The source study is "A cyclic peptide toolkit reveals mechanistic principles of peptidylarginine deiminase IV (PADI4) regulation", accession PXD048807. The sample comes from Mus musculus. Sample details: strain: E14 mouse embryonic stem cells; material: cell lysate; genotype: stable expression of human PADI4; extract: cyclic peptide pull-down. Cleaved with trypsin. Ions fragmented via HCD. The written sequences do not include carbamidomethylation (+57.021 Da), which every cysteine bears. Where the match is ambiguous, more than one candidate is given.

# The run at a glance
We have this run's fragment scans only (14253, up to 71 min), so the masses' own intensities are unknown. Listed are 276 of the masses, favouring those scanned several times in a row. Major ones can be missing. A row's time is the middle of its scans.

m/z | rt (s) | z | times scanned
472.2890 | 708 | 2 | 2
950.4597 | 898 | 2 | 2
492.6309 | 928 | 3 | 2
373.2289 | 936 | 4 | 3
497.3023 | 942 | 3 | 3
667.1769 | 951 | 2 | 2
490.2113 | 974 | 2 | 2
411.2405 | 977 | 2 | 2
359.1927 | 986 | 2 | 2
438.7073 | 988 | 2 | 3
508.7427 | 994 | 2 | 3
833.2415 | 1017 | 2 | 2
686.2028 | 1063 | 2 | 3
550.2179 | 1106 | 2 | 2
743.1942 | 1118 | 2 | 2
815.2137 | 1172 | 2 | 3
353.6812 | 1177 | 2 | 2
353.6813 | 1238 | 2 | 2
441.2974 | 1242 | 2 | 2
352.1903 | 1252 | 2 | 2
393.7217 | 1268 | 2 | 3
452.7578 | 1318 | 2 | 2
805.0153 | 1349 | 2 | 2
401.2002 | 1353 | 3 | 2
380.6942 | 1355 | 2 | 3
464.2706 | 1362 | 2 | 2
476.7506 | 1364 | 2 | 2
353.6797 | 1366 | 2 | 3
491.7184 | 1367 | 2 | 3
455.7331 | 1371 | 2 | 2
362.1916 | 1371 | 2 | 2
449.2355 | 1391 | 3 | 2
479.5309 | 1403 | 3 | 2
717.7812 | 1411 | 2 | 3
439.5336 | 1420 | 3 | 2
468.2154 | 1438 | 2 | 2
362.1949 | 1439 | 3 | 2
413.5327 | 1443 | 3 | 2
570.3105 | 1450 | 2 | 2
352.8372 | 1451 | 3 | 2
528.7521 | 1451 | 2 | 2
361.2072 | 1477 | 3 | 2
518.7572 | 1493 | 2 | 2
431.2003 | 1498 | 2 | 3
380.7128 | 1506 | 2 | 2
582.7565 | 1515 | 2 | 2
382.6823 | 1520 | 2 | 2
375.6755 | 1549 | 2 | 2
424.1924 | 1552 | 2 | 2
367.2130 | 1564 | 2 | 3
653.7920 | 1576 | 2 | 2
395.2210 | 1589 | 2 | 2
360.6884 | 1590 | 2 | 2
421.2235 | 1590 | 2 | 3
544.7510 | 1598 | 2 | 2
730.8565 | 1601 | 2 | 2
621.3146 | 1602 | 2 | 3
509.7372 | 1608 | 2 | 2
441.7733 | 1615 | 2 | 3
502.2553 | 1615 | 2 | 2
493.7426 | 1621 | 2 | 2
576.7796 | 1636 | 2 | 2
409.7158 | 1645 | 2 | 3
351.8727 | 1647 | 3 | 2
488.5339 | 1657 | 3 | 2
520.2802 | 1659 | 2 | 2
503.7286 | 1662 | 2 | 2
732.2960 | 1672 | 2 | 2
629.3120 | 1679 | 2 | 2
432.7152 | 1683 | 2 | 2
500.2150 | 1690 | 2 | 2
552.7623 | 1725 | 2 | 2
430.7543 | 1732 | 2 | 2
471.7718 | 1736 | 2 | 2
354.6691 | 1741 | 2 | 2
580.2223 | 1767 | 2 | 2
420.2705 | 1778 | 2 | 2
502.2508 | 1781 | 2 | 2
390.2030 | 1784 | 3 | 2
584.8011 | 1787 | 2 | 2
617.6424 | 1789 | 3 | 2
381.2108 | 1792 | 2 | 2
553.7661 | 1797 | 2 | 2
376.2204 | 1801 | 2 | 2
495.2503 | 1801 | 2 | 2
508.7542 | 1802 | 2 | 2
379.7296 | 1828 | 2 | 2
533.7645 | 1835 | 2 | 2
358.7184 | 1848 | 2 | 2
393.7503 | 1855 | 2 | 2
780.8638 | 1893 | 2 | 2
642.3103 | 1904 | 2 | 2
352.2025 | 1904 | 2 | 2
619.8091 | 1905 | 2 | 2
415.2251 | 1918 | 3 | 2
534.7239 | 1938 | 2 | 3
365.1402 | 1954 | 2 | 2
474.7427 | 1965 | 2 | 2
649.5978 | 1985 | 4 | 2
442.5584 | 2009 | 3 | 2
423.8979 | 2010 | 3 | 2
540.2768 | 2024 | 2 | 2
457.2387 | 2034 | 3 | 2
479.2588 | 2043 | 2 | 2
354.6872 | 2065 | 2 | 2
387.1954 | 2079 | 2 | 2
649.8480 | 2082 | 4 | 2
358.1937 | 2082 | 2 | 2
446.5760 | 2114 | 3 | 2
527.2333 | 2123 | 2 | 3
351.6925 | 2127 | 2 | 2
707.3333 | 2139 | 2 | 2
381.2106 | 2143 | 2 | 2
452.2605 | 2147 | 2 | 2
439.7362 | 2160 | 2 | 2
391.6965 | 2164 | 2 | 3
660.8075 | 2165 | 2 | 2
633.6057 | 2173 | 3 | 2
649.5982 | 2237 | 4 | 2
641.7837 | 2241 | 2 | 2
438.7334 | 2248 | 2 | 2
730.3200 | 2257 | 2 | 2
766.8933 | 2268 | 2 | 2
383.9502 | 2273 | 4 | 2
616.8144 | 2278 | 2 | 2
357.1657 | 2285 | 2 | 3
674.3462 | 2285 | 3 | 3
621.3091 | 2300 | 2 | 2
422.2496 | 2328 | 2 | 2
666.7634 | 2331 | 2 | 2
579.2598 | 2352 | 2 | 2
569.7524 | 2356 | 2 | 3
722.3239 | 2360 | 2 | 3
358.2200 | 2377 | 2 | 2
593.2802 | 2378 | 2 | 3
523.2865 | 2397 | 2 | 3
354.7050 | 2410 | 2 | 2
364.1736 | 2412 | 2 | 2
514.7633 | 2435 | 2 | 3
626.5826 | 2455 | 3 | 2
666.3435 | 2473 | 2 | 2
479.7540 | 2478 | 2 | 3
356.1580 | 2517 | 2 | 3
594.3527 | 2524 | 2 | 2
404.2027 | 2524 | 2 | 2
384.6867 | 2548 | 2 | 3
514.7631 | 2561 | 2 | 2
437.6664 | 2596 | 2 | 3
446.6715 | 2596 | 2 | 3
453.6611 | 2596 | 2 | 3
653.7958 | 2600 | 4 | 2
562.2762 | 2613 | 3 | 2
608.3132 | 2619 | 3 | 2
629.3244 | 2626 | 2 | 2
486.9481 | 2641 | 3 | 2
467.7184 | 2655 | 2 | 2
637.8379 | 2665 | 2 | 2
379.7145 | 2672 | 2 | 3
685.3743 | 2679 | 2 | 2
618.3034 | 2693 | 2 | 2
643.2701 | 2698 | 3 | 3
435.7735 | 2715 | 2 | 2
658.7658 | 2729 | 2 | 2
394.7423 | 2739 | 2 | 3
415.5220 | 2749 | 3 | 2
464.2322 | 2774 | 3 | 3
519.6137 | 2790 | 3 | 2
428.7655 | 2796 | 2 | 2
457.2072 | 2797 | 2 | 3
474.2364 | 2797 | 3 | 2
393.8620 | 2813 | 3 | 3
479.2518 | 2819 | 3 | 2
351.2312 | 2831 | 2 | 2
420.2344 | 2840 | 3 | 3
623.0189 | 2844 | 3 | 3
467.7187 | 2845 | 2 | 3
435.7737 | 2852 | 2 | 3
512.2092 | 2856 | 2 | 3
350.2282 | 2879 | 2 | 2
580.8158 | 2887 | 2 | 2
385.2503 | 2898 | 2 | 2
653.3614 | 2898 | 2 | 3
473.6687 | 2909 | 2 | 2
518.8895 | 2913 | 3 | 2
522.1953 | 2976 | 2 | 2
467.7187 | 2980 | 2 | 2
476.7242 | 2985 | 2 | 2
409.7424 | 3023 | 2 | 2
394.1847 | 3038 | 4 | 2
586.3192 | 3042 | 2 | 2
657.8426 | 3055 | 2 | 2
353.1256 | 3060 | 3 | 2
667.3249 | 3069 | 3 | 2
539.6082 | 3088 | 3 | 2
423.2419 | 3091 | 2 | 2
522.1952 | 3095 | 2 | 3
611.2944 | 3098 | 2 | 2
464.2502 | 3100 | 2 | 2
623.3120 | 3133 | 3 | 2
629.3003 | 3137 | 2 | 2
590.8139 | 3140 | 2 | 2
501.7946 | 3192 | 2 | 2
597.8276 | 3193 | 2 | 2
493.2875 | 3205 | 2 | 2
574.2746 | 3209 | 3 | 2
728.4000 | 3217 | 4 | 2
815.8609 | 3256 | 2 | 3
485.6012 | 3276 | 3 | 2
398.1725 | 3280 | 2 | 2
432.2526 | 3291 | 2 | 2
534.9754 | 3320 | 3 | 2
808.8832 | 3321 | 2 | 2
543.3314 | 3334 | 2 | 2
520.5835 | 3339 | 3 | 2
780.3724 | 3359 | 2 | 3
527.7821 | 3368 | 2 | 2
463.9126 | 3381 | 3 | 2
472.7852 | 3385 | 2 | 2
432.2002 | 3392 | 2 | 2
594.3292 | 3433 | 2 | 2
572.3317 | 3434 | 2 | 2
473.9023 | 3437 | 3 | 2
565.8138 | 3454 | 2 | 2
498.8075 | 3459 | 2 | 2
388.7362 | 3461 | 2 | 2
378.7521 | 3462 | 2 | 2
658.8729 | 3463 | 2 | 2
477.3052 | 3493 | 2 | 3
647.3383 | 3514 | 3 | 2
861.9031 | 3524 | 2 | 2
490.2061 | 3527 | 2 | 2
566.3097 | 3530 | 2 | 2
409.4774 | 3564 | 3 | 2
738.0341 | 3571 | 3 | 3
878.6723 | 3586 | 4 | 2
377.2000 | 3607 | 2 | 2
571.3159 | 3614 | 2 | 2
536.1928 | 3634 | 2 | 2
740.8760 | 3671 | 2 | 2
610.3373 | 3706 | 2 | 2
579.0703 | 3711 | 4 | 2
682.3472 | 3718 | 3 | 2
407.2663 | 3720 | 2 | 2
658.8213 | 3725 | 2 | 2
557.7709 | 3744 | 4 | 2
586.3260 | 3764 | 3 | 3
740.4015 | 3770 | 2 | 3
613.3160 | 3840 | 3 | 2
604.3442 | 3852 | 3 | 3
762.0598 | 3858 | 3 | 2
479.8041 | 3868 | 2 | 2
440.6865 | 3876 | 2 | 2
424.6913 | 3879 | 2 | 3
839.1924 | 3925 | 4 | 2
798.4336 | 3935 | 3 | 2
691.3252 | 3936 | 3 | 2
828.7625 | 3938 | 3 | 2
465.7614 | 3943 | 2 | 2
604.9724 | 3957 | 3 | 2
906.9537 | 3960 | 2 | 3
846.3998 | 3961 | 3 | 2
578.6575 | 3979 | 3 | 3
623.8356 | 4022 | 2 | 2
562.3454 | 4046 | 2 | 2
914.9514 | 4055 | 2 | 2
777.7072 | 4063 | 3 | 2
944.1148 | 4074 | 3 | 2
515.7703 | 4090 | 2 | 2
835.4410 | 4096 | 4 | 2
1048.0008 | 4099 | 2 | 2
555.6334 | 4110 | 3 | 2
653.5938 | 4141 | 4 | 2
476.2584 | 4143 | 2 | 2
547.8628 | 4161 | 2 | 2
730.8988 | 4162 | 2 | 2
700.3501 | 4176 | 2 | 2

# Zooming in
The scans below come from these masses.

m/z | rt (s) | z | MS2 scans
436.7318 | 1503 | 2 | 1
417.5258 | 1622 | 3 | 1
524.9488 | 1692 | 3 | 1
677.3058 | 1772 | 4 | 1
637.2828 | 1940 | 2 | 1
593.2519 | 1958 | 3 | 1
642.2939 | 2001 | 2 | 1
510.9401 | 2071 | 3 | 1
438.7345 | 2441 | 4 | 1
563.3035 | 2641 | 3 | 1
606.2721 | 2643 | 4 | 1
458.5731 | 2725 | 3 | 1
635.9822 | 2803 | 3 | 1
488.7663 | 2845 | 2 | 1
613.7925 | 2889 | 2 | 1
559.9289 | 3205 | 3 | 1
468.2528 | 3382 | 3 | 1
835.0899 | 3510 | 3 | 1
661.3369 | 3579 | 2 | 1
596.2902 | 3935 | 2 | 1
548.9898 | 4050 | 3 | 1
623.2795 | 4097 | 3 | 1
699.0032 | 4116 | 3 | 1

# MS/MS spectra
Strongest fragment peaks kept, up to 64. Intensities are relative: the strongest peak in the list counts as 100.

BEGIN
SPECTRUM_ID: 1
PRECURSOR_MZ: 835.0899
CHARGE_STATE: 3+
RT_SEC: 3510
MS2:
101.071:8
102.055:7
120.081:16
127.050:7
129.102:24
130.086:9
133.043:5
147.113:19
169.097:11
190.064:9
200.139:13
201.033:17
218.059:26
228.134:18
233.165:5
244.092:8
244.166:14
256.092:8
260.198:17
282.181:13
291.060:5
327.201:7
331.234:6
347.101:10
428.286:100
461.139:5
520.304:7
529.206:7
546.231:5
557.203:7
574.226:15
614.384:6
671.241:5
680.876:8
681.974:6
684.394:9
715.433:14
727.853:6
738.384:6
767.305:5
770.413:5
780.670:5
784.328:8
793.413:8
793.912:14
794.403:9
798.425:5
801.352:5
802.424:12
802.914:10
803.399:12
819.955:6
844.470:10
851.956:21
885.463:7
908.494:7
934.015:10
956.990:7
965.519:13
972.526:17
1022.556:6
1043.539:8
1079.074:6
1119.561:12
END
Peak identities:
| m/z | ion |
|---|---|
| 147.113 | y(1) +K |
| 260.198 | y(2) +L |
| 331.234 | y(3) +A |
| 428.286 | y(4) +P |
| 614.384 | y(6) +SV |
| 715.433 | y(7) +T |
| 844.470 | y(8) +E |
| 972.526 | y(9) +Q |
| 1119.561 | y(10) +M[+15.9949] |
| 680.876 | y(12)(2+) +KI |
| 738.384 | y(13)(2+) +D |
| 802.424 | y(14)(2+) +Q |
| 851.956 | y(15)(2+) +V |
| 908.494 | y(16)(2+) +L |
| 965.519 | y(17)(2+) +N |
| 1079.074 | y(19)(2+) +NL |
| 218.059 | b(2) +GC |
| 347.101 | b(3) +E |
| 461.139 | b(4) +N |
| 574.226 | b(5) +L |
| 801.352 | b(7) +NL |
| 129.102 | y(1)-18 |
| 130.086 | y(1)-17 |
| 793.413 | y(14)-18(2+) |
| 793.912 | y(14)-17(2+) |
| 819.955 | y(15)-64(2+) |
| 956.990 | y(17)-17(2+) |
| 557.203 | b(5)-17 |
| 671.241 | b(6)-17 |
| 784.328 | b(7)-17 |
| 190.064 | a(2) |
| 546.231 | a(5) |
| 169.097 | int. PA |
| 200.139 | int. NL-28 |
| 228.134 | int. NL |
| 244.092 | int. EN |
| 282.181 | int. PAL |
| 327.201 | int. NLV |
| 101.071 | imm(Q) |
| 102.055 | imm(E) |
| 133.043 | imm(C(cam)) |
Top candidate: GCENLNLVQDKIM[+15.9949]QETSVPALK, 99%

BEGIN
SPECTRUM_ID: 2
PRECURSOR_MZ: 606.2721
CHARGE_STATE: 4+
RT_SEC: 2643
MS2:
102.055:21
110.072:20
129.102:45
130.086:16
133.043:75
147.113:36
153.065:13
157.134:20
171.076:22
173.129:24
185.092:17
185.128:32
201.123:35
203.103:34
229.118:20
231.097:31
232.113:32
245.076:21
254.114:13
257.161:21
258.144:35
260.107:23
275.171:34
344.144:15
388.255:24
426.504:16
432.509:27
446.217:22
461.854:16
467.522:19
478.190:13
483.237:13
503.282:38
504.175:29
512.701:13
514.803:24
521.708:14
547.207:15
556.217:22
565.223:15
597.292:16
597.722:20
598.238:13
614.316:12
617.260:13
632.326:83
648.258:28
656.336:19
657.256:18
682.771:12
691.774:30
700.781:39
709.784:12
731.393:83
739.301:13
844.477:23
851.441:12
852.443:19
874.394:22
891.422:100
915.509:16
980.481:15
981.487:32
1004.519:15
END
Peak identities:
| m/z | ion |
|---|---|
| 147.113 | y(1) +K |
| 275.171 | y(2) +Q |
| 388.255 | y(3) +I |
| 503.282 | y(4) +D |
| 632.326 | y(5) +E |
| 731.393 | y(6) +V |
| 891.422 | y(7) +C |
| 446.217 | y(7)(2+) |
| 739.301 | b(6) |
| 478.190 | b(8)(2+) +ES |
| 521.708 | b(9)(2+) +S |
| 565.223 | b(10)(2+) +S |
| 709.784 | b(13)(2+) +TTS |
| 129.102 | y(1)-18 |
| 130.086 | y(1)-17 |
| 257.161 | y(2)-18 |
| 258.144 | y(2)-17 |
| 614.316 | y(5)-18 |
| 874.394 | y(7)-17 |
| 512.701 | b(9)-18(2+) |
| 556.217 | b(10)-18(2+) |
| 700.781 | b(13)-18(2+) |
| 173.129 | int. SL-28 |
| 185.092 | int. TT-18 |
| 201.123 | int. SL |
| 203.103 | int. TT |
| 229.118 | int. VE |
| 232.113 | int. CV-28 |
| 245.076 | int. ED |
| 260.107 | int. CV |
| 344.144 | int. VED |
| 504.175 | int. CVED |
| 102.055 | imm(E) |
| 110.072 | imm(H) |
| 133.043 | imm(C(cam)) |
Top candidate: HKDNEDESSSTTSLCVEDIQK, 99%

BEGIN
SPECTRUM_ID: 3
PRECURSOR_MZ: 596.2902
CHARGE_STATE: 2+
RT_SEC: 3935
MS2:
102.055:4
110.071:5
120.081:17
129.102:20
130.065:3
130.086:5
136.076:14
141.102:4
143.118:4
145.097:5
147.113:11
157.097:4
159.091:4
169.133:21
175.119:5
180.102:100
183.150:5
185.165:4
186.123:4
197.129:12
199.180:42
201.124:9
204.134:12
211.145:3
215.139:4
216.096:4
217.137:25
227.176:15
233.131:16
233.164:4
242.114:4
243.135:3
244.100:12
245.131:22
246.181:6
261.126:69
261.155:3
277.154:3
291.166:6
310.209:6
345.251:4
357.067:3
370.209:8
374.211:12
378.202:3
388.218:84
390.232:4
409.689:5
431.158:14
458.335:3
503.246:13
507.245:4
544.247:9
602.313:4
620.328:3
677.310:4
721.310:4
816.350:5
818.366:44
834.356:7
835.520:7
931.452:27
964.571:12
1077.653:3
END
Peak identities:
| m/z | ion |
|---|---|
| 147.113 | y(1) +K |
| 204.134 | y(2) +G |
| 291.166 | y(3) +S |
| 388.218 | y(4) +P |
| 503.246 | y(5) +D |
| 721.310 | y(6) +W[+31.9898] |
| 818.366 | y(7) +P |
| 409.689 | y(7)(2+) |
| 931.452 | y(8) +L |
| 261.126 | b(2) +IM[+15.9949] |
| 374.211 | b(3) +L |
| 129.102 | y(1)-18 |
| 130.086 | y(1)-17 |
| 186.123 | y(2)-18 |
| 370.209 | y(4)-18 |
| 197.129 | b(2)-64 |
| 233.131 | a(2) |
| 242.114 | int. PSG |
| 431.158 | int. PW[+31.9898]D |
| 159.091 | imm(W) |
Top candidate: IM[+15.9949]LPW[+31.9898]DPSGK, 90%

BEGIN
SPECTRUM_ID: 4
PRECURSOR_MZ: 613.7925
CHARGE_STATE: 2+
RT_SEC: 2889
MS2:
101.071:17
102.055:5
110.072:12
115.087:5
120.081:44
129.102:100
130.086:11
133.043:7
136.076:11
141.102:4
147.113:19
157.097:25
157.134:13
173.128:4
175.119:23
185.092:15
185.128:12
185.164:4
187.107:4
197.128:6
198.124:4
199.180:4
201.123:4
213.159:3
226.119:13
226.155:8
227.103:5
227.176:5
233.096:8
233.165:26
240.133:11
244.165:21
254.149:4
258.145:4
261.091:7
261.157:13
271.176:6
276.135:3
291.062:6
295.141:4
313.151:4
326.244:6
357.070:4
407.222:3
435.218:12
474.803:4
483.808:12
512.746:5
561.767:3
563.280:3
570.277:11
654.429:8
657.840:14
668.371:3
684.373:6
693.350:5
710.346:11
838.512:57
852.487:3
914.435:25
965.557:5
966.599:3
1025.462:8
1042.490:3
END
Peak identities:
| m/z | ion |
|---|---|
| 147.113 | y(1) +K |
| 261.157 | y(2) +N |
| 435.218 | y(4) +SS |
| 563.280 | y(5) +Q |
| 710.346 | y(6) +F |
| 914.435 | y(8) +GF |
| 1042.490 | y(9) +Q |
| 570.277 | y(10)(2+) +P |
| 185.092 | b(2) +SP |
| 313.151 | b(3) +Q |
| 129.102 | y(1)-18 |
| 130.086 | y(1)-17 |
| 1025.462 | y(9)-17 |
| 512.746 | y(9)-18(2+) |
| 561.767 | y(10)-17(2+) |
| 295.141 | b(3)-18 |
| 157.097 | a(2) |
| 101.071 | imm(Q) |
| 120.081 | imm(F) |
Top candidate: SPQGFFQSSNK, 99%

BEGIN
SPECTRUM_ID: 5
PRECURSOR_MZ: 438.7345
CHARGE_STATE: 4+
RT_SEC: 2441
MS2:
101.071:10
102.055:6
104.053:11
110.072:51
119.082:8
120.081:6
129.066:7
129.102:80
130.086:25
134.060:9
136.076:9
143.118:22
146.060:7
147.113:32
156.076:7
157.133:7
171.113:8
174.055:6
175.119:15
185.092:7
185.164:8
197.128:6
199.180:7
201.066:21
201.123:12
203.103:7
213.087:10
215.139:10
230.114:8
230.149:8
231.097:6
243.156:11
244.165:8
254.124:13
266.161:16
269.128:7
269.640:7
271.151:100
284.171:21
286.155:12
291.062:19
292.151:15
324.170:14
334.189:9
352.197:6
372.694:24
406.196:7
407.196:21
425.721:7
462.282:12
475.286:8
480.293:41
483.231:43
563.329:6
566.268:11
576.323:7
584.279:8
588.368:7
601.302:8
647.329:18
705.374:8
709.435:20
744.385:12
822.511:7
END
Peak identities: nothing assigned
Top candidate: unknown

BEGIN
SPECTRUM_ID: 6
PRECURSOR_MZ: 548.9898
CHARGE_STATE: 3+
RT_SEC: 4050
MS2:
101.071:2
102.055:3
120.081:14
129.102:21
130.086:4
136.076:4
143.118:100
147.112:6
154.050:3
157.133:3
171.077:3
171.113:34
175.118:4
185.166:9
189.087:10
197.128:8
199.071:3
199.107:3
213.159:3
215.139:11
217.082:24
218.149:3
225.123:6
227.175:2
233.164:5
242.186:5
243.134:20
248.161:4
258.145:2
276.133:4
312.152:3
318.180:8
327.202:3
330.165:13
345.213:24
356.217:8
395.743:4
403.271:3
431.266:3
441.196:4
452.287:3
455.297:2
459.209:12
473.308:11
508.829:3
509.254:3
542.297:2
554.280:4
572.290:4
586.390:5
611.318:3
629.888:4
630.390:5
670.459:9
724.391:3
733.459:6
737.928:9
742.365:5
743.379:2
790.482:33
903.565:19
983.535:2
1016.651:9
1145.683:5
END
Peak identities:
| m/z | ion |
|---|---|
| 147.112 | y(1) +K |
| 248.161 | y(2) +T |
| 345.213 | y(3) +P |
| 473.308 | y(4) +K |
| 586.390 | y(5) +I |
| 733.459 | y(6) +F |
| 790.482 | y(7) +G |
| 395.743 | y(7)(2+) |
| 903.565 | y(8) +L |
| 452.287 | y(8)(2+) |
| 1016.651 | y(9) +L |
| 508.829 | y(9)(2+) |
| 1145.683 | y(10) +E |
| 629.888 | y(11)(2+) +L |
| 737.928 | y(13)(2+) +SE |
| 171.113 | b(2) +AV |
| 258.145 | b(3) +S |
| 129.102 | y(1)-18 |
| 130.086 | y(1)-17 |
| 327.202 | y(3)-18 |
| 455.297 | y(4)-18 |
| 724.391 | b(7)-18 |
| 143.118 | a(2) |
| 189.087 | int. SE-28 |
| 199.071 | int. SE-18 |
| 199.107 | int. PT |
| 215.139 | int. EL-28 |
| 217.082 | int. SE |
| 225.123 | int. EL-18 |
| 227.175 | int. LL |
| 242.186 | int. IK |
| 243.134 | int. EL |
| 312.152 | int. SEL-18 |
| 318.180 | int. LGF |
| 330.165 | int. SEL |
| 356.217 | int. LEL |
| 431.266 | int. LLGF |
| 459.209 | int. SELE |
| 102.055 | imm(E) |
| 120.081 | imm(F) |
| 630.390 | y(11)(2+) 13C |
Top candidate: AVSELELLGFIKPTK, 99%

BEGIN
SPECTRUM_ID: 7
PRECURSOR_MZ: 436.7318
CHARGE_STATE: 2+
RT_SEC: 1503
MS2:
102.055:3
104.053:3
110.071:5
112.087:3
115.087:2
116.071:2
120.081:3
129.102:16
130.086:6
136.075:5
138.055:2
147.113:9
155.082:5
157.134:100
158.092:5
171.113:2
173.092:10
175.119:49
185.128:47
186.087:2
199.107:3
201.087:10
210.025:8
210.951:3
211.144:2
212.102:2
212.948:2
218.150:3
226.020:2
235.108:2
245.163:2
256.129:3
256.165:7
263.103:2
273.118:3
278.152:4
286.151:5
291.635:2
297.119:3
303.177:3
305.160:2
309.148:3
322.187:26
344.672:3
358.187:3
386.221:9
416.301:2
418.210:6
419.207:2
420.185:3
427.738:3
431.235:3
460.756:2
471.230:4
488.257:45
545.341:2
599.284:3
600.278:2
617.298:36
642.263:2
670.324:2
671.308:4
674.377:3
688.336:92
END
Peak identities:
| m/z | ion |
|---|---|
| 175.119 | y(1) +R |
| 303.177 | y(2) +Q |
| 431.235 | y(3) +Q |
| 488.257 | y(4) +G |
| 617.298 | y(5) +E |
| 688.336 | y(6) +A |
| 344.672 | y(6)(2+) |
| 185.128 | b(2) +AL |
| 256.165 | b(3) +A |
| 158.092 | y(1)-17 |
| 286.151 | y(2)-17 |
| 471.230 | y(4)-17 |
| 599.284 | y(5)-18 |
| 600.278 | y(5)-17 |
| 670.324 | y(6)-18 |
| 671.308 | y(6)-17 |
| 157.134 | a(2) |
| 173.092 | int. AE-28 |
| 186.087 | int. GQ |
| 201.087 | int. AE |
| 102.055 | imm(E) |
| 112.087 | imm(R-17) |
Top candidate: ALAEGQQR, 99%

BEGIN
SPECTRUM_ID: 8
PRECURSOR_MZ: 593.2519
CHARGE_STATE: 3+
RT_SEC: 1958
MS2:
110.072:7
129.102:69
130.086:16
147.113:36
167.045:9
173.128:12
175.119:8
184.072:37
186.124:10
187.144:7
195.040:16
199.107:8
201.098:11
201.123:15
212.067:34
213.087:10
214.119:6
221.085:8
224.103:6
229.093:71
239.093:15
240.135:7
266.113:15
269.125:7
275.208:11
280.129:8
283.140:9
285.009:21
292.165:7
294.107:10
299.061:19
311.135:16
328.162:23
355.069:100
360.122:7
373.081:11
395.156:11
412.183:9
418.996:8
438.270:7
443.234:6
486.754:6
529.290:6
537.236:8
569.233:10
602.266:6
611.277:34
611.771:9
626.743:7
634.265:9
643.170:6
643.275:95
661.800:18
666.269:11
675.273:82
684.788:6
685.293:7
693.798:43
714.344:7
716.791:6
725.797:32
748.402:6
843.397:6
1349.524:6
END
Peak identities:
| m/z | ion |
|---|---|
| 147.113 | y(1) +K |
| 275.208 | y(2) +K |
| 438.270 | y(3) +Y |
| 714.344 | y(5) +EM[+15.9949] |
| 843.397 | y(6) +E |
| 569.233 | y(8)(2+) +MM[+31.9898] |
| 626.743 | y(9)(2+) +D |
| 1349.524 | y(10) +P |
| 675.273 | y(10)(2+) |
| 725.797 | y(11)(2+) +T |
| 229.093 | b(2) +NN |
| 328.162 | b(3) +V |
| 129.102 | y(1)-18 |
| 130.086 | y(1)-17 |
| 537.236 | y(8)-64(2+) |
| 643.275 | y(10)-64(2+) |
| 666.269 | y(10)-18(2+) |
| 693.798 | y(11)-64(2+) |
| 716.791 | y(11)-18(2+) |
| 212.067 | b(2)-17 |
| 311.135 | b(3)-17 |
| 412.183 | b(4)-17 |
| 201.098 | a(2) |
Top candidate: NNVTPDMM[+31.9898]EEM[+15.9949]YKK, 50%; or NNVTPDM[+31.9898]MEEM[+15.9949]YKK, 40%
The peaks do not settle the modification site.

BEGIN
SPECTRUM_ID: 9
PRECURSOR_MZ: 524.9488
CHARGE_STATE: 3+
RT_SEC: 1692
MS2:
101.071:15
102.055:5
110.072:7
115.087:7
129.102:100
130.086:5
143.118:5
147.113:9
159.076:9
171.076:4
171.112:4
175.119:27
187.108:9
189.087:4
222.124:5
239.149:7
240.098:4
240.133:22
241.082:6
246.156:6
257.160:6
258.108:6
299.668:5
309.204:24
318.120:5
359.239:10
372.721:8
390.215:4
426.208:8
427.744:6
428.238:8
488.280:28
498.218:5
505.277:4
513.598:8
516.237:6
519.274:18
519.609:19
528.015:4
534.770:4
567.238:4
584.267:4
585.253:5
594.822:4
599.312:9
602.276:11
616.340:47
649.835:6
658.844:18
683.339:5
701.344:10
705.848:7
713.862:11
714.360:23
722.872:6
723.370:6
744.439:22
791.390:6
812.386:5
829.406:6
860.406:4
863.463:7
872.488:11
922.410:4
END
Peak identities:
| m/z | ion |
|---|---|
| 175.119 | y(1) +R |
| 359.239 | y(3) +AI |
| 488.280 | y(4) +E |
| 616.340 | y(5) +Q |
| 744.439 | y(6) +K |
| 372.721 | y(6)(2+) |
| 872.488 | y(7) +Q |
| 658.844 | y(11)(2+) |
| 722.872 | y(12)(2+) +Q |
| 257.160 | b(2) +KQ |
| 602.276 | b(5) +EES |
| 701.344 | b(6) +V |
| 829.406 | b(7) +Q |
| 599.312 | y(5)-17 |
| 299.668 | y(5)-18(2+) |
| 427.744 | y(7)-18(2+) |
| 428.238 | y(7)-17(2+) |
| 649.835 | y(11)-18(2+) |
| 713.862 | y(12)-18(2+) |
| 714.360 | y(12)-17(2+) |
| 239.149 | b(2)-18 |
| 240.133 | b(2)-17 |
| 498.218 | b(4)-17 |
| 584.267 | b(5)-18 |
| 585.253 | b(5)-17 |
| 683.339 | b(6)-18 |
| 812.386 | b(7)-17 |
| 534.770 | b(9)-17(2+) |
| 519.274 | precursor-17(3+) |
| 187.108 | int. SV |
| 240.098 | int. QE-18 |
| 258.108 | int. QE |
| 101.071 | imm(Q) |
| 102.055 | imm(E) |
| 519.609 | precursor-17(3+) 13C |
| 723.370 | y(12)(2+) 13C |
Top candidate: KQEESVQKQEAIR, 99%

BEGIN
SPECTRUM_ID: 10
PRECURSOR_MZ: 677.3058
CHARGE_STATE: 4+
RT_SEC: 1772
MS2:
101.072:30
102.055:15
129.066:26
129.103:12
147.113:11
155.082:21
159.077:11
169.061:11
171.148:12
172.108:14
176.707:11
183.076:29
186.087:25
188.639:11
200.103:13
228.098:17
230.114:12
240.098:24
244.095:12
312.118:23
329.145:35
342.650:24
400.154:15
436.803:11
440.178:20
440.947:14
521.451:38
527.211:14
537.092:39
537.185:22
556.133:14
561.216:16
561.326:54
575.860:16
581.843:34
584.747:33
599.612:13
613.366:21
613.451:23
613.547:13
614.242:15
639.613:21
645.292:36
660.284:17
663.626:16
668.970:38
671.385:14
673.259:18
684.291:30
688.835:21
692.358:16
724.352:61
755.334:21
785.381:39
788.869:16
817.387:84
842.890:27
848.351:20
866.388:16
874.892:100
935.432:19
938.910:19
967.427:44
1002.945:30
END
Peak identities:
| m/z | ion |
|---|---|
| 147.113 | y(1) +K |
| 671.385 | y(6) |
| 688.835 | y(12)(2+) |
| 724.352 | y(13)(2+) +A |
| 788.869 | y(14)(2+) +E |
| 817.387 | y(15)(2+) +G |
| 874.892 | y(16)(2+) +D |
| 938.910 | y(17)(2+) +Q |
| 967.427 | y(18)(2+) +G |
| 645.292 | y(18)(3+) |
| 1002.945 | y(19)(2+) +A |
| 668.970 | y(19)(3+) |
| 200.103 | b(2) +QA |
| 329.145 | b(3) +E |
| 129.103 | y(1)-18 |
| 785.381 | y(15)-64(2+) |
| 866.388 | y(16)-17(2+) |
| 935.432 | y(18)-64(2+) |
| 183.076 | b(2)-17 |
| 312.118 | b(3)-17 |
| 440.178 | b(4)-17 |
| 527.211 | b(5)-17 |
| 614.242 | b(6)-17 |
| 684.291 | b(7)-18 |
| 755.334 | b(8)-18 |
| 101.072 | a(1) |
| 172.108 | a(2) |
| 129.066 | int. AG |
| 159.077 | int. SA |
| 186.087 | int. GQ |
| 230.114 | int. SAA |
| 102.055 | imm(E) |
Top candidate: QAEQSSAAGQDGEAGRM[+15.9949]DTEEARPAK, 90%

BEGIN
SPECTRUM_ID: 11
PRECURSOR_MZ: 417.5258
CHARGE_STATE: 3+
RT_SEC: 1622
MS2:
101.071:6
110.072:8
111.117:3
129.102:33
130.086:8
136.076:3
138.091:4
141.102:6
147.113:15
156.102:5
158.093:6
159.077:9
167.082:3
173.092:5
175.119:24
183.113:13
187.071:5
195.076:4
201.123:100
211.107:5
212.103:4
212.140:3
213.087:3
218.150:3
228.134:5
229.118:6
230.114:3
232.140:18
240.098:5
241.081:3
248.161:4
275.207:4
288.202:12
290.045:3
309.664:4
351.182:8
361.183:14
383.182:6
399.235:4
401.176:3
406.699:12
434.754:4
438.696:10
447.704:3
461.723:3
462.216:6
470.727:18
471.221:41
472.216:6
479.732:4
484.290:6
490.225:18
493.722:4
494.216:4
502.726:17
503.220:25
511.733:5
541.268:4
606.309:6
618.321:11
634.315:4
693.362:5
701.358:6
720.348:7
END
Peak identities:
| m/z | ion |
|---|---|
| 175.119 | y(1) +R |
| 232.140 | y(2) +G |
| 361.183 | y(3) +E |
| 490.225 | y(4) +E |
| 618.321 | y(5) +K |
| 309.664 | y(5)(2+) |
| 383.182 | y(6)(2+) +M[+15.9949] |
| 447.704 | y(7)(2+) +E |
| 511.733 | y(8)(2+) +Q |
| 229.118 | b(2) +DL |
| 158.093 | y(1)-17 |
| 472.216 | y(4)-18 |
| 701.358 | y(6)-64 |
| 351.182 | y(6)-64(2+) |
| 438.696 | y(7)-18(2+) |
| 479.732 | y(8)-64(2+) |
| 502.726 | y(8)-18(2+) |
| 503.220 | y(8)-17(2+) |
| 211.107 | b(2)-18 |
| 201.123 | a(2) |
| 159.077 | int. EG-28 |
| 187.071 | int. EG |
| 101.071 | imm(Q) |
Top candidate: DLQEM[+15.9949]KEEGR, 99%

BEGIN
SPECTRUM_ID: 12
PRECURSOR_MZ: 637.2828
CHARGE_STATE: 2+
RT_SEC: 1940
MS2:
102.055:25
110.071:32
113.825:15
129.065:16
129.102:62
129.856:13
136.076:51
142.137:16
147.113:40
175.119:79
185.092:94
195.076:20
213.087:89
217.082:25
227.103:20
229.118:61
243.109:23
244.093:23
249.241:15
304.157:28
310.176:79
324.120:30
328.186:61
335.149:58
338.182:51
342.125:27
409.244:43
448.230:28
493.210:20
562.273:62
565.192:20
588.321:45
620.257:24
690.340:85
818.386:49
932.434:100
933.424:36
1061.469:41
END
Peak identities:
| m/z | ion |
|---|---|
| 175.119 | y(1) +R |
| 335.149 | y(2) +C |
| 448.230 | y(3) +L |
| 562.273 | y(4) +N |
| 690.340 | y(5) +Q |
| 818.386 | y(6) +Q |
| 932.434 | y(7) +N |
| 1061.469 | y(8) +E |
| 213.087 | b(2) +DP |
| 342.125 | b(3) +E |
| 195.076 | b(2)-18 |
| 324.120 | b(3)-18 |
| 185.092 | a(2) |
| 227.103 | int. PE |
| 243.109 | int. NQ |
| 244.093 | int. EN |
| 102.055 | imm(E) |
Top candidate: DPENQQNLCR, 99%

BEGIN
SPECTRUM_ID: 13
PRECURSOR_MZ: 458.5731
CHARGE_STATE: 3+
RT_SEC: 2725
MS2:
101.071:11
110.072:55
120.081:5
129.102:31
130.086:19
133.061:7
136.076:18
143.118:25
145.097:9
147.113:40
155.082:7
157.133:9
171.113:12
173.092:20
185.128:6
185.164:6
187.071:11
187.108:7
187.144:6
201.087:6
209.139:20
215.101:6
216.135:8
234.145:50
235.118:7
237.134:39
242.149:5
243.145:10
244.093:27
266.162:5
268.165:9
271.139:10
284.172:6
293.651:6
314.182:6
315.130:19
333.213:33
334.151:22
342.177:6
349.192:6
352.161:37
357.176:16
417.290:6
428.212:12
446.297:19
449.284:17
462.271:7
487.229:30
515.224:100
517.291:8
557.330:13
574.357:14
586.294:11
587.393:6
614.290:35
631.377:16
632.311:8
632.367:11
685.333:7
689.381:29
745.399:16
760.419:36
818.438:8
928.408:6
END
Peak identities:
| m/z | ion |
|---|---|
| 147.113 | y(1) +K |
| 234.145 | y(2) +S |
| 333.213 | y(3) +V |
| 446.297 | y(4) +I |
| 574.357 | y(5) +Q |
| 689.381 | y(6) +D |
| 760.419 | y(7) +A |
| 237.134 | b(2) +HV |
| 352.161 | b(3) +D |
| 515.224 | b(4) +Y |
| 614.290 | b(5) +V |
| 685.333 | b(6) +A |
| 928.408 | b(8) +DQ |
| 129.102 | y(1)-18 |
| 130.086 | y(1)-17 |
| 216.135 | y(2)-18 |
| 557.330 | y(5)-17 |
| 334.151 | b(3)-18 |
| 209.139 | a(2) |
| 487.229 | a(4) |
| 586.294 | a(5) |
| 143.118 | int. VA-28 |
| 171.113 | int. VA |
| 187.071 | int. AD |
| 187.108 | int. VS |
| 215.101 | int. VD |
| 242.149 | int. QI |
| 244.093 | int. DQ |
| 315.130 | int. ADQ |
| 357.176 | int. DQI |
| 428.212 | int. ADQI |
| 101.071 | imm(Q) |
| 110.072 | imm(H) |
| 136.076 | imm(Y) |
Top candidate: HVDYVADQIVSK, 99%

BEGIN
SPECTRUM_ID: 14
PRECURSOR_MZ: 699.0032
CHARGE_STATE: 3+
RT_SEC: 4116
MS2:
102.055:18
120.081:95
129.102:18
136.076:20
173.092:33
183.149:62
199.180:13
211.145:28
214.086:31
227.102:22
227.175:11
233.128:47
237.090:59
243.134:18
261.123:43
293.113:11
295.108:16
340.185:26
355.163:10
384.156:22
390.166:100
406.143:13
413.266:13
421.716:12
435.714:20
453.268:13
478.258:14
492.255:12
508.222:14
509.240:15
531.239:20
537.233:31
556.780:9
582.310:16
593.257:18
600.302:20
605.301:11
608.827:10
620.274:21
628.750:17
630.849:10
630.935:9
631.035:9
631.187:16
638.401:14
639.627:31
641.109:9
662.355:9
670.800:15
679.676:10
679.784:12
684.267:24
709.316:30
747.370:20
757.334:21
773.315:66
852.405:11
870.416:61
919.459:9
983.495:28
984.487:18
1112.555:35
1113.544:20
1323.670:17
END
Peak identities:
| m/z | ion |
|---|---|
| 237.090 | y(2) +M[+15.9949]A |
| 384.156 | y(3) +F |
| 773.315 | y(6) +PYE |
| 531.239 | b(5) |
| 757.334 | b(7) +PE |
| 870.416 | b(8) +L |
| 435.714 | b(8)(2+) |
| 983.495 | b(9) +L |
| 492.255 | b(9)(2+) |
| 1112.555 | b(10) +E |
| 556.780 | b(10)(2+) |
| 605.301 | b(11)(2+) +P |
| 173.092 | y(2)-64 |
| 709.316 | y(6)-64 |
| 919.459 | y(8)-64 |
| 852.405 | b(8)-18 |
| 340.185 | int. PEL |
| 390.166 | int. PYE |
| 453.268 | int. PELL |
| 537.233 | int. PYEF |
| 582.310 | int. PELLE |
| 600.302 | int. PIPYE |
| 684.267 | int. PYEFM[+15.9949] |
| 747.370 | int. PIPYEF |
| 102.055 | imm(E) |
| 120.081 | imm(F) |
| 136.076 | imm(Y) |
Top candidate: TN[+0.9840]GKEPELLEPIPYEFM[+15.9949]A, 95%

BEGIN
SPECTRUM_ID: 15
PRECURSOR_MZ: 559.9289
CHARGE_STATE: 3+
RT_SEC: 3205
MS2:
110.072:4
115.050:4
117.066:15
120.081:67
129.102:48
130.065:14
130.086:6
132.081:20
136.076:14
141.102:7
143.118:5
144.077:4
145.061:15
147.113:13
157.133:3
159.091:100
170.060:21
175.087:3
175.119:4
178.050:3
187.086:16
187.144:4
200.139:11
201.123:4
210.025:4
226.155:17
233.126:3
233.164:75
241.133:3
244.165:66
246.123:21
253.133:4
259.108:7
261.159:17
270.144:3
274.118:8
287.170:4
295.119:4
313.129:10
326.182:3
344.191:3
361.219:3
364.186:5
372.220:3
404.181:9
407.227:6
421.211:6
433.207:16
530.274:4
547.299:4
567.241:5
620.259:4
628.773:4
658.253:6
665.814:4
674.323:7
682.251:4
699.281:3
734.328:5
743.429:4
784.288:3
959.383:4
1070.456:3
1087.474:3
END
Peak identities: nothing assigned
Top candidate: unknown

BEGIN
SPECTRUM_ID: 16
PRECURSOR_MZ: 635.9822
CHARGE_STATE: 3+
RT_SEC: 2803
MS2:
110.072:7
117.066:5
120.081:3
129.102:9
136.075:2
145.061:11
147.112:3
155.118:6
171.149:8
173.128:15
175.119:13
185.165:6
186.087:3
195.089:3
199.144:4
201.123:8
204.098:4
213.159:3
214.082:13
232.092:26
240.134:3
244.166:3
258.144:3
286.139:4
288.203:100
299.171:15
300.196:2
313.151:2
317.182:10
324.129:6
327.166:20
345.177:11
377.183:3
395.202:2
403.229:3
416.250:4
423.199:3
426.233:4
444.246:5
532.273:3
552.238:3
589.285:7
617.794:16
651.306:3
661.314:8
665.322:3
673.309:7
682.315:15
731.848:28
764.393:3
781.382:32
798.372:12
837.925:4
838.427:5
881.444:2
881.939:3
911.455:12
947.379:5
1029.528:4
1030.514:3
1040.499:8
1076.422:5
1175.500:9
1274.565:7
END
Peak identities:
| m/z | ion |
|---|---|
| 175.119 | y(1) +R |
| 288.203 | y(2) +I |
| 403.229 | y(3) +D |
| 532.273 | y(4) +E |
| 661.314 | y(5) +E |
| 798.372 | y(6) +H |
| 911.455 | y(7) +L |
| 1040.499 | y(8) +E |
| 589.285 | y(9)(2+) +H |
| 617.794 | y(10)(2+) +G |
| 682.315 | y(11)(2+) +E |
| 731.848 | y(12)(2+) +V |
| 781.382 | y(13)(2+) +V |
| 837.925 | y(14)(2+) +I |
| 881.444 | y(15)(2+) +S |
| 145.061 | b(2) +SG |
| 232.092 | b(3) +S |
| 345.177 | b(4) +I |
| 444.246 | b(5) +V |
| 673.309 | y(11)-18(2+) |
| 214.082 | b(3)-18 |
| 327.166 | b(4)-18 |
| 426.233 | b(5)-18 |
| 117.066 | a(2) |
| 204.098 | a(3) |
| 317.182 | a(4) |
| 416.250 | a(5) |
| 171.149 | int. VV-28 |
| 173.128 | int. SI-28 |
| 185.165 | int. IV-28 |
| 195.089 | int. GH |
| 199.144 | int. VV |
| 201.123 | int. SI |
| 213.159 | int. IV |
| 240.134 | int. GSI-18 |
| 258.144 | int. GSI |
| 286.139 | int. VEG |
| 324.129 | int. EGH |
| 423.199 | int. VEGH |
| 110.072 | imm(H) |
| 838.427 | y(14)(2+) 13C |
| 881.939 | y(15)(2+) 13C |
Top candidate: SGSIVVEGHELHEEDIR, 99%

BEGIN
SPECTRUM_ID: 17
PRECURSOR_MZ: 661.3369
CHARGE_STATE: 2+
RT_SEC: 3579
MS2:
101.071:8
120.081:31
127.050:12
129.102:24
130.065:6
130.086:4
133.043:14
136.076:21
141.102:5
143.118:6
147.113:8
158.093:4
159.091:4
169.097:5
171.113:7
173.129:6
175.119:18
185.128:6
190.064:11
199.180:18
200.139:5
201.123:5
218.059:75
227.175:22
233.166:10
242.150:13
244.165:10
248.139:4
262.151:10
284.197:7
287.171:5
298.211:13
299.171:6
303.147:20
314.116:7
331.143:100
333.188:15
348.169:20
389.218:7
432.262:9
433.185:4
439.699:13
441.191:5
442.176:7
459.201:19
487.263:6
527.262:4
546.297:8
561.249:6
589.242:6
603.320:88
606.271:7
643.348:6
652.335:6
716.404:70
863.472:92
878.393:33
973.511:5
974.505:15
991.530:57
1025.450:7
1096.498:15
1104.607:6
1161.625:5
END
Peak identities:
| m/z | ion |
|---|---|
| 175.119 | y(1) +R |
| 262.151 | y(2) +S |
| 333.188 | y(3) +A |
| 546.297 | y(5) +NV |
| 603.320 | y(6) +G |
| 716.404 | y(7) +L |
| 863.472 | y(8) +F |
| 991.530 | y(9) +Q |
| 1104.607 | y(10) +L |
| 1161.625 | y(11) +G |
| 218.059 | b(2) +CG |
| 331.143 | b(3) +L |
| 459.201 | b(4) +Q |
| 606.271 | b(5) +F |
| 158.093 | y(1)-17 |
| 973.511 | y(9)-18 |
| 974.505 | y(9)-17 |
| 487.263 | y(9)-18(2+) |
| 441.191 | b(4)-18 |
| 442.176 | b(4)-17 |
| 589.242 | b(5)-17 |
| 133.043 | a(1) |
| 190.064 | a(2) |
| 303.147 | a(3) |
| 652.335 | precursor-18(2+) |
| 143.118 | int. GL-28 |
| 171.113 | int. GL |
| 242.150 | int. LQ |
| 299.171 | int. GLQ |
| 389.218 | int. LQF |
| 101.071 | imm(Q) |
| 120.081 | imm(F) |
Top candidate: CGLQFLGNVASR, 99%

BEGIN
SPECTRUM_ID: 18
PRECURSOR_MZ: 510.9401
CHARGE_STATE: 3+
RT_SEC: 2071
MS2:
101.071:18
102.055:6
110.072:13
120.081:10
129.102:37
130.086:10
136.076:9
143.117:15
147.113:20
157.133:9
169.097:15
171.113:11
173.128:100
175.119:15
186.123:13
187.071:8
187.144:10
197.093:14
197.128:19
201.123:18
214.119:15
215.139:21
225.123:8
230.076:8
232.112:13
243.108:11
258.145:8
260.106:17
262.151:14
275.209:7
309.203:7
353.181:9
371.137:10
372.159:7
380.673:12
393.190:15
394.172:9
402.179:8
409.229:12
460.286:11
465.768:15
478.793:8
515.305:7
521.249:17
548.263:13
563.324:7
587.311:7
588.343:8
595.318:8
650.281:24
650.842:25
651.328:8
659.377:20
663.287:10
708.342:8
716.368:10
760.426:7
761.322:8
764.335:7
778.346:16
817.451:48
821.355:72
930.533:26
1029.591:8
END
Peak identities:
| m/z | ion |
|---|---|
| 147.113 | y(1) +K |
| 275.209 | y(2) +K |
| 460.286 | y(4) +AN |
| 588.343 | y(5) +Q |
| 659.377 | y(6) +A |
| 760.426 | y(7) +T |
| 817.451 | y(8) +G |
| 409.229 | y(8)(2+) |
| 930.533 | y(9) +I |
| 465.768 | y(9)(2+) |
| 1029.591 | y(10) +V |
| 515.305 | y(10)(2+) |
| 595.318 | y(11)(2+) +C |
| 716.368 | y(13)(2+) +NQ |
| 214.119 | b(2) +VN |
| 129.102 | y(1)-18 |
| 130.086 | y(1)-17 |
| 650.842 | y(12)-17(2+) |
| 197.093 | b(2)-17 |
| 186.123 | a(2) |
| 101.071 | imm(Q) |
Top candidate: VNQCVIGTAQANKK, 99%
Probable second peptide in the scan: SIGTDNVCR (2+), giving y(1) 175.119, b(2) 201.123, b(3) 258.145, y(5) 663.287, y(6) 764.335, y(7) 821.355

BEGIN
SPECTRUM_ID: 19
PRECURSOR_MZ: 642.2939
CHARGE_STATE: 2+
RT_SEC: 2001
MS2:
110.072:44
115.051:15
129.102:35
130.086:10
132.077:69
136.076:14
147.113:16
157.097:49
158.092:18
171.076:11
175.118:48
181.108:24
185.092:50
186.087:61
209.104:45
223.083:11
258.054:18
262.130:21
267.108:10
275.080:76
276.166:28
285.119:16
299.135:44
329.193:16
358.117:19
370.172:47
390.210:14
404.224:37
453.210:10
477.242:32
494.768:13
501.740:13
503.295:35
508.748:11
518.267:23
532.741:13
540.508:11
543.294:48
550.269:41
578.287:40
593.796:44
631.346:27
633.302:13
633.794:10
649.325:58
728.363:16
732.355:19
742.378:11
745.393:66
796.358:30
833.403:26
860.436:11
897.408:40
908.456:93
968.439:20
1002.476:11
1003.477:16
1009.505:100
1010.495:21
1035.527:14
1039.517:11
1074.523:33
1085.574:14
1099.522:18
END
Peak identities:
| m/z | ion |
|---|---|
| 175.118 | y(1) +R |
| 276.166 | y(2) +T |
| 404.224 | y(3) +Q |
| 503.295 | y(4) +V |
| 631.346 | y(5) +Q |
| 745.393 | y(6) +N |
| 908.456 | y(7) +Y |
| 1009.505 | y(8) +T |
| 275.080 | b(2) +NC |
| 158.092 | y(1)-17 |
| 728.363 | y(6)-17 |
| 258.054 | b(2)-17 |
| 358.117 | b(3)-18 |
| 136.076 | imm(Y) |
Top candidate: NCTYNQVQTR, 99%

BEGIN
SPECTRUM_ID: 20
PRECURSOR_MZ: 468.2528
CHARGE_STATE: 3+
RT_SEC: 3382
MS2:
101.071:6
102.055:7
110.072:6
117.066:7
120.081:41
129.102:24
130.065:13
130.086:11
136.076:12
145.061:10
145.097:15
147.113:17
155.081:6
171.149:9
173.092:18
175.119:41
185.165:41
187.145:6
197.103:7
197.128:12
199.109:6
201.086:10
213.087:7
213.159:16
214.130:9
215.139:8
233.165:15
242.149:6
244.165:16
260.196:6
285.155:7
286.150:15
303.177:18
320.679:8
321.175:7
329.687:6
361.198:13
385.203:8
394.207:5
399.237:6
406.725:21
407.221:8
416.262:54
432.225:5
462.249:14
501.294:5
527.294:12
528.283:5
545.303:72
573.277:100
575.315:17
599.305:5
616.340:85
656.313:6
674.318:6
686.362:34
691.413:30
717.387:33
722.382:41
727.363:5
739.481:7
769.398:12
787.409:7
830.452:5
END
Peak identities:
| m/z | ion |
|---|---|
| 175.119 | y(1) +R |
| 303.177 | y(2) +Q |
| 416.262 | y(3) +L |
| 545.303 | y(4) +E |
| 616.340 | y(5) +A |
| 717.387 | y(6) +T |
| 214.130 | b(2) +GR |
| 361.198 | b(3) +F |
| 573.277 | b(5) +PD |
| 686.362 | b(6) +L |
| 787.409 | b(7) +T |
| 394.207 | b(7)(2+) |
| 286.150 | y(2)-17 |
| 399.237 | y(3)-17 |
| 527.294 | y(4)-18 |
| 197.103 | b(2)-17 |
| 769.398 | b(7)-18 |
| 385.203 | b(7)-18(2+) |
| 462.249 | precursor-18(3+) |
| 145.097 | int. TA-28 |
| 155.081 | int. TA-18 |
| 173.092 | int. TA |
| 187.145 | int. LT-28 |
| 197.128 | int. LT-18 |
| 201.086 | int. AE |
| 213.087 | int. PD |
| 215.139 | int. LT |
| 242.149 | int. LQ |
| 101.071 | imm(Q) |
| 102.055 | imm(E) |
| 120.081 | imm(F) |
Top candidate: GRFPDLTAELQR, 99%

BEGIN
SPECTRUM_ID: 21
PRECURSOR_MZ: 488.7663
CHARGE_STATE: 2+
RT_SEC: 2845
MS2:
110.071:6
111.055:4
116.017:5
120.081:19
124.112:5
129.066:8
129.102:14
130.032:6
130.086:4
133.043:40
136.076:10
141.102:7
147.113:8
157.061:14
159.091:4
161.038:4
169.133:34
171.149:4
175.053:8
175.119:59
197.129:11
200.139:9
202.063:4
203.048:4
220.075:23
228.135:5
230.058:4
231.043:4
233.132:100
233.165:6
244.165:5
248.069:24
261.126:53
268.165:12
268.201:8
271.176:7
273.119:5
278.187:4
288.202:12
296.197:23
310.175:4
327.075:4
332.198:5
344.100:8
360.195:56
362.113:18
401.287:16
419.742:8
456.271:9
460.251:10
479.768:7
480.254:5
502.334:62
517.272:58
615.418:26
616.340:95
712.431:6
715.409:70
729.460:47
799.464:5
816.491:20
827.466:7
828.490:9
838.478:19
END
Peak identities:
| m/z | ion |
|---|---|
| 175.119 | y(1) +R |
| 288.202 | y(2) +I |
| 401.287 | y(3) +I |
| 502.334 | y(4) +T |
| 615.418 | y(5) +I |
| 729.460 | y(6) +N |
| 816.491 | y(7) +S |
| 248.069 | b(2) +CS |
| 362.113 | b(3) +N |
| 271.176 | y(2)-17 |
| 712.431 | y(6)-17 |
| 799.464 | y(7)-17 |
| 230.058 | b(2)-18 |
| 344.100 | b(3)-18 |
| 133.043 | a(1) |
| 220.075 | a(2) |
| 480.254 | precursor-17(2+) |
Top candidate: CSNITIIR, 99%

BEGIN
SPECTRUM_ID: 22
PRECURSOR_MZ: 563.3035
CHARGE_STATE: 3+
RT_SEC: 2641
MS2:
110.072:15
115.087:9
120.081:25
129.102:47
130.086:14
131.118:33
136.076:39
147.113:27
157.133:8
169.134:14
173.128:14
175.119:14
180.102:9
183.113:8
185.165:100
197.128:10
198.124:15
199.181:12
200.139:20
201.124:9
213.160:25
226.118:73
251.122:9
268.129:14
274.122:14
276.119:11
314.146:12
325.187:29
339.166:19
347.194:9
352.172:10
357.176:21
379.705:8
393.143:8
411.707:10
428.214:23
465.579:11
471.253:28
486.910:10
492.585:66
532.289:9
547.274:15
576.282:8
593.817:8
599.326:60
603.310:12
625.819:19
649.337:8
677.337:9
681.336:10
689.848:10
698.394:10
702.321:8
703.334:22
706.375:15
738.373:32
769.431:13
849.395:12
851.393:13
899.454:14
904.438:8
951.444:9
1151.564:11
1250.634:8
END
Peak identities:
| m/z | ion |
|---|---|
| 147.113 | y(1) +K |
| 347.194 | y(3) +AE |
| 547.274 | y(5) +AE |
| 411.707 | y(7)(2+) +M[+15.9949]K |
| 951.444 | y(8) +E |
| 1151.564 | y(10) +TV |
| 576.282 | y(10)(2+) |
| 1250.634 | y(11) +V |
| 625.819 | y(11)(2+) |
| 689.848 | y(12)(2+) +Q |
| 738.373 | y(13)(2+) +P |
| 492.585 | y(13)(3+) |
| 213.160 | b(2) +VI |
| 129.102 | y(1)-18 |
| 130.086 | y(1)-17 |
| 379.705 | y(7)-64(2+) |
| 593.817 | y(11)-64(2+) |
| 681.336 | y(12)-17(2+) |
| 706.375 | y(13)-64(2+) |
| 185.165 | a(2) |
| 325.187 | int. PQV |
Top candidate: VIPQVTVEM[+15.9949]KAEAEK, 99%

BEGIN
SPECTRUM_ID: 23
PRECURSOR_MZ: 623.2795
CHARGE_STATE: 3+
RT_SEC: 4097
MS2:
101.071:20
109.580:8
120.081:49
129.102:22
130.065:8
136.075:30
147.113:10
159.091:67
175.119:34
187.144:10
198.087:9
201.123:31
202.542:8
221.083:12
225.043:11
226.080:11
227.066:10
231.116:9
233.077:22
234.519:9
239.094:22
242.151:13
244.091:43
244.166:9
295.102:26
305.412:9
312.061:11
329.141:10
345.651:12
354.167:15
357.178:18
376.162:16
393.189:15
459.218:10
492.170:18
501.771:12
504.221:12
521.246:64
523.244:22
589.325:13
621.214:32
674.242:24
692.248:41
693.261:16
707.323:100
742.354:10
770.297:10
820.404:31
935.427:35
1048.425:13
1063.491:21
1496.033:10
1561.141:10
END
Peak identities:
| m/z | ion |
|---|---|
| 175.119 | y(1) +R |
| 393.189 | y(2) +W[+31.9898] |
| 521.246 | y(3) +Q |
| 707.323 | y(4) +W |
| 354.167 | y(4)(2+) |
| 820.404 | y(5) +L |
| 935.427 | y(6) +D |
| 1063.491 | y(7) +Q |
| 492.170 | b(4) |
| 621.214 | b(5) +E |
| 692.248 | b(6) +A |
| 1048.425 | b(9) +IQD |
| 376.162 | y(2)-17 |
| 504.221 | y(3)-17 |
| 345.651 | y(4)-17(2+) |
| 459.218 | y(6)-18(2+) |
| 523.244 | y(7)-18(2+) |
| 674.242 | b(6)-18 |
| 242.151 | int. IQ |
| 244.091 | int. DQ |
| 357.178 | int. IQD |
| 101.071 | imm(Q) |
| 159.091 | imm(W) |
Top candidate: M[+15.9949]TDQEAIQDLWQW[+31.9898]R, 90%

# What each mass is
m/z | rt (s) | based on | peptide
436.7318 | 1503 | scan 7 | ALAEGQQR
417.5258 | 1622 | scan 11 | DLQEM[+15.9949]KEEGR
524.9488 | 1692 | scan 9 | KQEESVQKQEAIR
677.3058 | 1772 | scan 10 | QAEQSSAAGQDGEAGRM[+15.9949]DTEEARPAK
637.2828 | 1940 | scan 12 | DPENQQNLCR
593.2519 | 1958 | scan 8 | NNVTPDMM[+31.9898]EEM[+15.9949]YKK (site uncertain)
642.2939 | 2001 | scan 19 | NCTYNQVQTR
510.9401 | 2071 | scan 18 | VNQCVIGTAQANKK
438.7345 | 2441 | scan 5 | no label
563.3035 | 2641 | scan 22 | VIPQVTVEM[+15.9949]KAEAEK
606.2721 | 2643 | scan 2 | HKDNEDESSSTTSLCVEDIQK
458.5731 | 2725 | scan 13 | HVDYVADQIVSK
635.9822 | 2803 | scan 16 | SGSIVVEGHELHEEDIR
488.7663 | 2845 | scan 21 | CSNITIIR
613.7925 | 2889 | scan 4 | SPQGFFQSSNK
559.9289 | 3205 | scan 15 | no label
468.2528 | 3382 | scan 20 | GRFPDLTAELQR
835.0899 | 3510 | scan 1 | GCENLNLVQDKIM[+15.9949]QETSVPALK
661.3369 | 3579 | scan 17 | CGLQFLGNVASR
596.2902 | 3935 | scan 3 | IM[+15.9949]LPW[+31.9898]DPSGK
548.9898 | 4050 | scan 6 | AVSELELLGFIKPTK
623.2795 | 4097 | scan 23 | M[+15.9949]TDQEAIQDLWQW[+31.9898]R
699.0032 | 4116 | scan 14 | TN[+0.9840]GKEPELLEPIPYEFM[+15.9949]A